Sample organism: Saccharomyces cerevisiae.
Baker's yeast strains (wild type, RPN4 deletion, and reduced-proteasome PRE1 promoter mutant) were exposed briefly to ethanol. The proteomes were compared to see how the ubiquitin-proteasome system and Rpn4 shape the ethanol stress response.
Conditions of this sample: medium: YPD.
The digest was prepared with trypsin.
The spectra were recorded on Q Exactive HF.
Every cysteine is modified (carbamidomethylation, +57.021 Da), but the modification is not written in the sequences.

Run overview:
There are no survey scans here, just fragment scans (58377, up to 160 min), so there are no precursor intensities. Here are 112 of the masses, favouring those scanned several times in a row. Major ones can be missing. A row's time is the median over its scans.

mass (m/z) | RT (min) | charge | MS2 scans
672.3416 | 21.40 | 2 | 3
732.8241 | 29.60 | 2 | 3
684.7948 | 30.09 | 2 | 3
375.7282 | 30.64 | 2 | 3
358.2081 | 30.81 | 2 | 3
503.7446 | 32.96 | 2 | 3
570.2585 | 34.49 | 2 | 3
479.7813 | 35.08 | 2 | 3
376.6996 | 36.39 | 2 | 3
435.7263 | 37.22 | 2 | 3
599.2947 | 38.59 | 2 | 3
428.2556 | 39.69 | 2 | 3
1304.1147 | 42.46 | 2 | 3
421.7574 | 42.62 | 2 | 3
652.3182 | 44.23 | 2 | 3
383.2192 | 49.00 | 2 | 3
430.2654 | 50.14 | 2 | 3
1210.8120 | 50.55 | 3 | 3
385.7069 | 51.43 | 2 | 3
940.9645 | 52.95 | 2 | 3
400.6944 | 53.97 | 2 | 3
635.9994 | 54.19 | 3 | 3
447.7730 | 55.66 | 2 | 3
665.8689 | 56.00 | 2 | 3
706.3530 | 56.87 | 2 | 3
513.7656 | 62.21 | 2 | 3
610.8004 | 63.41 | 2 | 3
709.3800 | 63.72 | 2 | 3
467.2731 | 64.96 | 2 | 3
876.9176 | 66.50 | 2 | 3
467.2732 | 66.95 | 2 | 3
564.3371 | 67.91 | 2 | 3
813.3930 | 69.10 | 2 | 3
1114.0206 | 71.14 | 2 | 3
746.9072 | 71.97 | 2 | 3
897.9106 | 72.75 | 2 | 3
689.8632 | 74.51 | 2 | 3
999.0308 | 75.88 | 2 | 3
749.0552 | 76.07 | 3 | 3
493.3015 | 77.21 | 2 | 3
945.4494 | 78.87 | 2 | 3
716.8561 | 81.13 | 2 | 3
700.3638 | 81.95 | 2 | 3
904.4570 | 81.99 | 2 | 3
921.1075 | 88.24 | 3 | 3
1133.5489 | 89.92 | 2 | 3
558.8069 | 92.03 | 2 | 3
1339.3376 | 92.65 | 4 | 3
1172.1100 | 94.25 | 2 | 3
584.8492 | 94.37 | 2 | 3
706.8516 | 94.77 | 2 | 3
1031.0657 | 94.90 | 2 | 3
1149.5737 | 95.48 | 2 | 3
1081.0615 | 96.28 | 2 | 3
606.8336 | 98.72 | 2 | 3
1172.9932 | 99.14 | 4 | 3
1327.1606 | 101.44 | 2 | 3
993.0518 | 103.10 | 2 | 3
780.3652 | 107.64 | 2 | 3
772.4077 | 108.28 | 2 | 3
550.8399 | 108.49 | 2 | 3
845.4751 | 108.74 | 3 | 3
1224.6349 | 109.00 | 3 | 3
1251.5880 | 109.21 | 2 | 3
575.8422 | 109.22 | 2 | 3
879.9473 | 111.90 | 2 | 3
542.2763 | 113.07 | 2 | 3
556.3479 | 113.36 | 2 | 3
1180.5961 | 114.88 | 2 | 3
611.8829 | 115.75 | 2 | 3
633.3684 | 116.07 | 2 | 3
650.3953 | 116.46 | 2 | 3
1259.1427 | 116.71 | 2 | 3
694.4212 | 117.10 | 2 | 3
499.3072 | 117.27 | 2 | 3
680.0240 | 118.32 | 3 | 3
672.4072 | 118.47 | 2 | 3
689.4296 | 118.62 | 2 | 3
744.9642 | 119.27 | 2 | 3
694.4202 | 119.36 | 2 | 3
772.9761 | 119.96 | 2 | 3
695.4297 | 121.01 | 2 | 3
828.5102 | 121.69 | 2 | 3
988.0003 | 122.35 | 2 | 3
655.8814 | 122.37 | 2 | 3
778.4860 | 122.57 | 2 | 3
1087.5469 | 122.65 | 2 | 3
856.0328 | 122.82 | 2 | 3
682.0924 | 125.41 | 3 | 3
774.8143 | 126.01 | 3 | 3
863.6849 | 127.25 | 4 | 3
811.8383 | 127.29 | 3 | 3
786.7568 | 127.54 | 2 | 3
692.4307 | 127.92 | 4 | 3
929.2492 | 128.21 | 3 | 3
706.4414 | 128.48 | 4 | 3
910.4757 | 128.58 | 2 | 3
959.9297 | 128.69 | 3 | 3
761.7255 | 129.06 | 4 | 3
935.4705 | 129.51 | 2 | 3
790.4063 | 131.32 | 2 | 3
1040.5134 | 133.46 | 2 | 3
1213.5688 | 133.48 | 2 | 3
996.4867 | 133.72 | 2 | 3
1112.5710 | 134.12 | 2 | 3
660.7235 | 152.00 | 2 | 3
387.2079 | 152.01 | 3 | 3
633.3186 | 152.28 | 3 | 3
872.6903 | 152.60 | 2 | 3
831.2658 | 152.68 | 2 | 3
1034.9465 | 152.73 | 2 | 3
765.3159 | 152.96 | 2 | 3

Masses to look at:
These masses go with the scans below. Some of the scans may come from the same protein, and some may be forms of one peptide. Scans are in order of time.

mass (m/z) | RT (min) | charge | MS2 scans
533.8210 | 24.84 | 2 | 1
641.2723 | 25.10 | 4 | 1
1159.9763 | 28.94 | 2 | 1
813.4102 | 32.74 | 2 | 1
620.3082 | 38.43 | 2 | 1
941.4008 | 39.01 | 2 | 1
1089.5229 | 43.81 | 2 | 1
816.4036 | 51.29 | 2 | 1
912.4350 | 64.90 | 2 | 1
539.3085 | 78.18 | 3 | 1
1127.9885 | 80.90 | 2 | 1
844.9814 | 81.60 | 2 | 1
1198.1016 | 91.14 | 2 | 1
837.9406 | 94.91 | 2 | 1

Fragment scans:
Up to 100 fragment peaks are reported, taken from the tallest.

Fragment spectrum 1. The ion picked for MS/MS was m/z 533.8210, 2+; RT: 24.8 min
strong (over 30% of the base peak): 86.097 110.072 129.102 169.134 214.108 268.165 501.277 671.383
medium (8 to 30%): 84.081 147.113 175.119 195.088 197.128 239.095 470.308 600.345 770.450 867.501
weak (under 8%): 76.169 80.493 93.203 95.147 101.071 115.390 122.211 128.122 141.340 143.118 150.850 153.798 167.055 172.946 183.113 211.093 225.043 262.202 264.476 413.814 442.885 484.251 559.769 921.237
Peptide call: AKPVAVPTQR
Probability correct: 98%
Protein: COPII coat assembly protein SEC16 (SEC16, P48415)
Explained peaks:
671.383  y6
501.277  y4
268.165  PVA internal
84.081  imm(K-NH3)
867.501  y8
770.450  y7
600.345  y5
175.119  y1
101.071  imm(Q)
484.251  y4-NH3
183.113  b2-NH3

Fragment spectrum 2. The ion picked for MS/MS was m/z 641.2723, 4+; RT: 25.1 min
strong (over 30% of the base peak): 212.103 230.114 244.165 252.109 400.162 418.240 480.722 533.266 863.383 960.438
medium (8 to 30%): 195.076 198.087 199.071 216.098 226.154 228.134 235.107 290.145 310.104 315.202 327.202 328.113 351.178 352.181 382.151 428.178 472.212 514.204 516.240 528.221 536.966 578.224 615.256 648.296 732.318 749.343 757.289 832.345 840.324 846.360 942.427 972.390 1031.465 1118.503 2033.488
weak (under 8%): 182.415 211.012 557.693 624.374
Peptide call: DFHNENTNNTQESAPNTDDRDK
Probability correct: 99%
Protein: COPII coat assembly protein SEC16 (SEC16, P48415)
Explained peaks:
960.438  y8
533.266  y4
252.109  HN internal
480.722  y8++
400.162  b3
212.103  PN internal
863.383  y7
230.114  TQ internal
418.240  y3
235.107  a2
757.289  b6
942.427  y8-H2O
216.098  NT internal
1118.503  y10
749.343  y6
472.212  y8-NH3++
516.240  y9++
846.360  y7-NH3
840.324  b7-H2O
514.204  b4
382.151  b3-H2O
648.296  y5
198.087  NT-H2O internal
528.221  FHNE internal
428.178  PNTD internal
1031.465  y9
732.318  y6-NH3

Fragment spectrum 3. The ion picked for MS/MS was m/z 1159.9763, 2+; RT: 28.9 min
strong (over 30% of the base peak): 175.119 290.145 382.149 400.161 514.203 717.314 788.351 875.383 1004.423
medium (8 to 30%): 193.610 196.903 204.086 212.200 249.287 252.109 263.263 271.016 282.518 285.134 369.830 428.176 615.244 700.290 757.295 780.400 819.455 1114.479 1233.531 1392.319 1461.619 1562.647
Against scan 2, the neutral mass is about 243.12 Da lighter. Recurring here: scan 2's b3, b4 and b6. Shifted by that mass: that scan's y3 to 175.119 (y1 here), y4 to 290.145 (y2 here), y8 to 717.314 (y6 here), y9 to 788.351 (y7 here), y10 to 875.383 (y8 here).
Peptide call: DFHNENTNNTQESAPNTDDR
Probability correct: 99%
Protein: COPII coat assembly protein SEC16 (SEC16, P48415)
Explained peaks:
717.314  y6
290.145  y2
400.161  b3
175.119  y1
875.383  y8
382.149  b3-H2O
788.351  y7
1004.423  y9
514.203  b4
700.290  y6-NH3
1461.619  y13
1233.531  y11
285.134  FH internal
252.109  HN internal
757.295  b6
428.176  PNTD internal
1114.479  y10-H2O

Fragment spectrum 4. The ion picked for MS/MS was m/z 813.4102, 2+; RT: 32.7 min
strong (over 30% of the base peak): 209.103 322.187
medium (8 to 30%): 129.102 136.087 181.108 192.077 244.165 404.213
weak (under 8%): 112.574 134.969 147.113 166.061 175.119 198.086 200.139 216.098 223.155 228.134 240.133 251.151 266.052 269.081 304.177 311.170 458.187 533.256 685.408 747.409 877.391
Peptide call: AHIVNTINTEEGAEK
Probability correct: 90%
Protein: Nucleolar complex protein 14 (NOP14, Q99207)
Explained peaks:
209.103  b2
322.187  b3
129.102  y1-H2O
181.108  a2
404.213  y4
147.113  y1
216.098  NT internal
533.256  y5
228.134  IN internal
223.155  HI-CO internal
304.177  b3-H2O
200.139  IN-CO internal
877.391  y8
198.086  NT-H2O internal
251.151  HI internal

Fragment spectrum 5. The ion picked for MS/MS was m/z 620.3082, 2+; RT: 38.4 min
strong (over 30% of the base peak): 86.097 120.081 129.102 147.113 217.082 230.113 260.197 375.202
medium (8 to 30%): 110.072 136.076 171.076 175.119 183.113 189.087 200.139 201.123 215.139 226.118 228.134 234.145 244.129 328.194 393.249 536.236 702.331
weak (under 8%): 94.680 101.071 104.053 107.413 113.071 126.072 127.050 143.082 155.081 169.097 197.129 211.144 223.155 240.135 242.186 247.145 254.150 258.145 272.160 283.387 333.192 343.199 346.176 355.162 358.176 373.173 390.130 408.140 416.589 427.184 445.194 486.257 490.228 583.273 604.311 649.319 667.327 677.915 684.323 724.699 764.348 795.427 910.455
Peptide call: TDLDKEYDIK
Probability correct: 99%
Protein: Nucleolar complex protein 14 (NOP14, Q99207)
Explained peaks:
129.102  y1-H2O
86.097  imm(L/I)
147.113  y1
217.082  b2
260.197  y2
189.087  a2
136.076  imm(Y)
536.236  DKEY internal
702.331  b6
667.327  y5
649.319  y5-H2O
795.427  y6
242.186  y2-H2O
408.140  EYD internal
486.257  LDKE internal
684.323  b6-H2O
445.194  b4
910.455  y7
427.184  b4-H2O
373.173  DKE internal
390.130  EYD-H2O internal
355.162  DKE-H2O internal

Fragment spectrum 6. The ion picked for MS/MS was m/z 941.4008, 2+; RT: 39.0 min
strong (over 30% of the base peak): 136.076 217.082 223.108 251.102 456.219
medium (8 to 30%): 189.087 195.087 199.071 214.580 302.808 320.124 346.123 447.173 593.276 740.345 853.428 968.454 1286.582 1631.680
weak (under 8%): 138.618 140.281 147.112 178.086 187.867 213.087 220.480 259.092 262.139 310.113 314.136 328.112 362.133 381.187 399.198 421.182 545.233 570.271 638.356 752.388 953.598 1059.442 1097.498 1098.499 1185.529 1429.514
Peptide call: SYSEETSEDIFHGHDK isolated at M+1
Probability correct: 99%
Protein: COPII coat assembly protein SEC16 (SEC16, P48415)
Explained peaks:
223.108  a2
456.219  y4
217.082  SE internal
251.102  b2
136.076  imm(Y)
320.124  b3-H2O
593.276  y5
740.345  y6
199.071  SE-H2O internal
447.173  SEET internal
189.087  TS internal
195.087  HG internal
346.123  SEE internal
968.454  y8
853.428  y7
310.113  GHD internal
1098.499  y9 iso1
399.198  y3
1097.498  y9
381.187  y3-H2O
262.139  y2
259.092  EE internal
328.112  SEE-H2O internal
147.112  y1

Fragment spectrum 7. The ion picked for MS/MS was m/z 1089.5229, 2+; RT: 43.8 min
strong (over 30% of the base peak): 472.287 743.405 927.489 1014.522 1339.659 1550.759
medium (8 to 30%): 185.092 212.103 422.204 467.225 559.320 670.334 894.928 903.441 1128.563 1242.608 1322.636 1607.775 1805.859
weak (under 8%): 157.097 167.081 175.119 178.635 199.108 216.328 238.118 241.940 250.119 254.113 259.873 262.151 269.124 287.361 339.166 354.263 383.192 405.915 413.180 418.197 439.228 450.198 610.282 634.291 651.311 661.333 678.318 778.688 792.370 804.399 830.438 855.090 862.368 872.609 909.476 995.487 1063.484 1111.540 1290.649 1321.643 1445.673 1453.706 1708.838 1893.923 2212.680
Peptide call: TSPSPTGPNPNNSPSPSSPISR
Probability correct: 99%
Protein: COPII coat assembly protein SEC16 (SEC16, P48415)
Explained peaks:
1339.659  y13
927.489  y9
1014.522  y10
743.405  y7
1550.759  y15
472.287  y4
1607.775  y16
903.441  y18++
1128.563  y11
1322.636  y13-NH3
467.225  PTGPN internal
185.092  SP internal
559.320  y5
670.334  y13++
212.103  PN internal
1242.608  y12
894.928  y18-NH3++
175.119  y1
1708.838  y17
995.487  y20++
830.438  y8
1453.706  y14
262.151  y2
157.097  SP-CO internal
269.124  GPN internal
804.399  y16++
1321.643  y13-H2O
1111.540  y11-NH3
199.108  PT internal
610.282  b7-H2O
167.081  SP-H2O internal
413.180  PNNS internal
909.476  y9-H2O
383.192  PSPT internal
661.333  y13-H2O++

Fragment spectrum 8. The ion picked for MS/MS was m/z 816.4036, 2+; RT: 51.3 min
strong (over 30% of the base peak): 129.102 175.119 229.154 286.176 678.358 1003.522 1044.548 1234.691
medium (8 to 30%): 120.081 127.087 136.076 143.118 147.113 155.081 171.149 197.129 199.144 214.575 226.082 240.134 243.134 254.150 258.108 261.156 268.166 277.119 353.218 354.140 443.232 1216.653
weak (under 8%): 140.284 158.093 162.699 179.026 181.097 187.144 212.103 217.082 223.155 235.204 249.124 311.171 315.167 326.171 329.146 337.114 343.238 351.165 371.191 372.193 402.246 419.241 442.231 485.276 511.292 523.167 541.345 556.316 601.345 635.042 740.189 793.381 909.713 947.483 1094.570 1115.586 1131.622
Peptide call: ENQEKPLDFENIR
Probability correct: 99%
Protein: Nucleolar complex protein 14 (NOP14, Q99207)
Explained peaks:
1003.522  y8
678.358  y5
175.119  y1
226.082  b2-H2O
354.140  b3-H2O
120.081  imm(F)
326.171  PLD internal
402.246  y3
158.093  y1-NH3
1131.622  y9
793.381  y6

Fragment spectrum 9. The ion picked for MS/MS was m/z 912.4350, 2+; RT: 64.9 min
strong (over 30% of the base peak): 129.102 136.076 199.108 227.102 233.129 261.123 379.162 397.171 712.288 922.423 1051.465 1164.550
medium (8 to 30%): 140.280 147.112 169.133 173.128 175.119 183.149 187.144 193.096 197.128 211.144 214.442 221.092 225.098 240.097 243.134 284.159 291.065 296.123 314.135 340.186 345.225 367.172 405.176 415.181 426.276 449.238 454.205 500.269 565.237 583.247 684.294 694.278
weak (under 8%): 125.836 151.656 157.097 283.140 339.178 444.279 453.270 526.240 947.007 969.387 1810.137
Peptide call: AASHSEEPLELPESTIN
Probability correct: 99%
Protein: COPII coat assembly protein SEC16 (SEC16, P48415)
Explained peaks:
712.288  b7
1164.550  b11
1051.465  b10
922.423  b9
340.186  EPL internal
367.172  b4
694.278  b7-H2O
565.237  b6-H2O
415.181  PEST internal
296.123  PES-H2O internal
583.247  b6
454.205  b5
405.176  b8++
684.294  a7
314.135  PES internal
339.178  a4
453.270  PLEL internal
526.240  b10++

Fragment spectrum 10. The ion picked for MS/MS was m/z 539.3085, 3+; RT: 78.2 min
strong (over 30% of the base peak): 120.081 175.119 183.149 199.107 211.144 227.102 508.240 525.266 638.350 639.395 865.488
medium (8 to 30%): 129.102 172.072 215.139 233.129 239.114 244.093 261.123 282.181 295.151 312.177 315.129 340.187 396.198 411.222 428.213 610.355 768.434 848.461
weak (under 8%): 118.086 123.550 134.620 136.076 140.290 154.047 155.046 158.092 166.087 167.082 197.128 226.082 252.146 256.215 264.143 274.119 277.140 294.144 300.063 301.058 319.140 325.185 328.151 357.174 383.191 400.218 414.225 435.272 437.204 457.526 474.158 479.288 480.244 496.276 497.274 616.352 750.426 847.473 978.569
Peptide call: PLAENILPEIITHR
Probability correct: 99%
Protein: COPII coat assembly protein SEC16 (SEC16, P48415)
Explained peaks:
865.488  y7
227.102  PE internal
525.266  b5
639.395  y5
508.240  b5-NH3
175.119  y1
183.149  a2
211.144  b2
199.107  PE-CO internal
638.350  b6
768.434  y6
282.181  b3
411.222  b4
315.129  AEN internal
340.187  LPE internal
610.355  a6
396.198  y3-NH3
239.114  TH internal
312.177  y2
244.093  EN internal
295.151  y2-NH3
848.461  y7-NH3
215.139  IT internal
428.213  LAEN internal
158.092  y1-NH3
847.473  y7-H2O
978.569  y8
497.274  a5
197.128  IT-H2O internal
357.174  ENI internal
750.426  y6-H2O
226.082  EN-H2O internal

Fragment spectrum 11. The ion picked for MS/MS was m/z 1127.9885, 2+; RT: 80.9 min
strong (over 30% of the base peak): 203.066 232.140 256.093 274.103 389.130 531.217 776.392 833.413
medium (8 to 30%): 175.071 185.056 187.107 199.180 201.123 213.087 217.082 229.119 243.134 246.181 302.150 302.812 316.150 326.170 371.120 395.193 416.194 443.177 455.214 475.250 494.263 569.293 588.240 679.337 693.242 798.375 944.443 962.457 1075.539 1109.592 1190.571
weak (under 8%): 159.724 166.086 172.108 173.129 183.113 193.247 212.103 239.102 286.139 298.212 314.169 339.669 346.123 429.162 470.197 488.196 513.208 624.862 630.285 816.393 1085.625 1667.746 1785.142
Peptide call: DSADVTDETMDIEGPGFNDVK
Probability correct: 99%
Protein: COPII coat assembly protein SEC16 (SEC16, P48415)
Explained peaks:
833.413  y8
389.130  b4
776.392  y7
256.093  b3-H2O
203.066  b2
531.217  PGFND internal
274.103  b3
1075.539  y10
371.120  b4-H2O
962.457  y9
475.250  y4
1190.571  y11
185.056  b2-H2O
246.181  y2
175.071  a2
217.082  TD internal
243.134  IE internal
944.443  y9-H2O
316.150  DVT internal
416.194  PGFN internal
201.123  VT internal
229.119  DI internal
679.337  y6
302.150  PGF internal
816.393  y8-NH3
488.196  b5
346.123  TDE internal
183.113  VT-H2O internal
630.285  PGFNDV internal
173.129  VT-CO internal
286.139  ADV internal
212.103  GPG internal

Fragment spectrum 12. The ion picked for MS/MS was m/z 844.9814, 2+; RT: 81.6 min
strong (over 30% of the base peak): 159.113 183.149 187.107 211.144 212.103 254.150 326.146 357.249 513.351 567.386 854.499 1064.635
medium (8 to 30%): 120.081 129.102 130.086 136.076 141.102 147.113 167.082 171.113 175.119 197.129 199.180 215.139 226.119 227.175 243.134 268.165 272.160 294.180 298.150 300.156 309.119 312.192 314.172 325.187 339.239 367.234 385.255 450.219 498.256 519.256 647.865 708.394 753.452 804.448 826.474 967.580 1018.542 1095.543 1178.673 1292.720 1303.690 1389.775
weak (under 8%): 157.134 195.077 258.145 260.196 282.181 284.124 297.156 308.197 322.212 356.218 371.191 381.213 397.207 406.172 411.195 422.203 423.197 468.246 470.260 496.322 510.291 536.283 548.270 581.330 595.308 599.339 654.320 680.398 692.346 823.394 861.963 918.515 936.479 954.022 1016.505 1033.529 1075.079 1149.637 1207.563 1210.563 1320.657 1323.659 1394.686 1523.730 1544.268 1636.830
Peptide call: SVIPNNPITGEPLPIK
Probability correct: 99%
Protein: COPII coat assembly protein SEC16 (SEC16, P48415)
Explained peaks:
357.249  y3
567.386  y5
1064.635  y10
326.146  PNN internal
159.113  a2
854.499  y8
187.107  b2
254.150  ITG-H2O internal
498.256  PITGE internal
753.452  y7
147.113  y1
272.160  ITG internal
1389.775  y13
1178.673  y11
130.086  y1-NH3
339.239  y3-H2O
129.102  y1-H2O
967.580  y9
325.187  IPN internal
1292.720  y12
312.192  PIT internal
294.180  PIT-H2O internal
595.308  PITGEP internal
284.124  GEP internal
423.197  PNNP internal
397.207  GEPL internal
260.196  y2
308.197  PLP internal
581.330  y11-NH3++
536.283  PNNPI internal
282.181  b3-H2O

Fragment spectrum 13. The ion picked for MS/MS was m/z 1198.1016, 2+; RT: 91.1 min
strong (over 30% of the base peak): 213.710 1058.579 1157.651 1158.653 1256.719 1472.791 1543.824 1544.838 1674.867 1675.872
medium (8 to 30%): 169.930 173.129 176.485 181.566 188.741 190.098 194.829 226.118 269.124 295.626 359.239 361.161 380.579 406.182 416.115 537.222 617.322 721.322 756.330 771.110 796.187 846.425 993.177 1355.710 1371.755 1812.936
Peptide call: SLDPNGHMATDVVGTALVEELAR
Probability correct: 90%
Protein: Vacuolar aminopeptidase 1 (APE1, P14904)
Explained peaks:
1544.838  y15 iso1
1543.824  y15
1058.579  y10
1256.719  y12
1675.872  y16 iso1
1158.653  y11 iso1
1674.867  y16
1157.651  y11
1472.791  y14
269.124  PNG internal
1371.755  y13
721.322  b7
537.222  PNGHM internal
617.322  y5
359.239  y3
406.182  PNGH internal
173.129  a2

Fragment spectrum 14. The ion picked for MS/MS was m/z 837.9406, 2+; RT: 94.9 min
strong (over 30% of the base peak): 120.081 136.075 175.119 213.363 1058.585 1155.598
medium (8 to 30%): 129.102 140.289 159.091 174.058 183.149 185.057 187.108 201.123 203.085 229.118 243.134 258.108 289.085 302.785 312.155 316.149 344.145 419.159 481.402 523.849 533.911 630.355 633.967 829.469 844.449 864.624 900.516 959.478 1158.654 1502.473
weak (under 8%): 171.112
Peptide call: MATDVVGTALVEELAR
Probability correct: 90%
Protein: Vacuolar aminopeptidase 1 (APE1, P14904)
Explained peaks:
1058.585  y10
175.119  y1
203.085  b2
959.478  b10
316.149  TDV internal
829.469  y7
419.159  b4
900.516  y8

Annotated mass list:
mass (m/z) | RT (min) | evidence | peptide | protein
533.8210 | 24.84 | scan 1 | AKPVAVPTQR | SEC16
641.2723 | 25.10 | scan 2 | DFHNENTNNTQESAPNTDDRDK | SEC16
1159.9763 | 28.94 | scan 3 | DFHNENTNNTQESAPNTDDR | SEC16
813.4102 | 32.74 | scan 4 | AHIVNTINTEEGAEK | NOP14
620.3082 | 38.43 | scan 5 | TDLDKEYDIK | NOP14
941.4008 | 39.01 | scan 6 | SYSEETSEDIFHGHDK isolated at M+1 | SEC16
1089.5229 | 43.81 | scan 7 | TSPSPTGPNPNNSPSPSSPISR | SEC16
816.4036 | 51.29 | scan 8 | ENQEKPLDFENIR | NOP14
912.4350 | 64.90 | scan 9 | AASHSEEPLELPESTIN | SEC16
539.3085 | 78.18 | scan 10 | PLAENILPEIITHR | SEC16
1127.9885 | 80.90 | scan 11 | DSADVTDETMDIEGPGFNDVK | SEC16
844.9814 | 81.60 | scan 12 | SVIPNNPITGEPLPIK | SEC16
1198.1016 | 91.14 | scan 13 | SLDPNGHMATDVVGTALVEELAR | APE1
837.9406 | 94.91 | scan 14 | MATDVVGTALVEELAR | APE1

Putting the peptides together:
- Scans 1, 2, 3, 6, 7, 9, 10, 11 and 12: 9 peptides of COPII coat assembly protein SEC16 (SEC16, P48415). These scans cover residues 26-42, 326-347, 368-383, 648-657, 953-966, 1694-1714 and 2111-2148 of its 2195 residues.
- Scans 4, 5 and 8: 3 peptides of Nucleolar complex protein 14 (NOP14, Q99207). These scans cover residues 264-273, 580-592 and 782-796 of its 810 residues.
- Scans 13 and 14: 2 peptides of Vacuolar aminopeptidase 1 (APE1, P14904). These scans cover residues 413-435 of its 514 residues.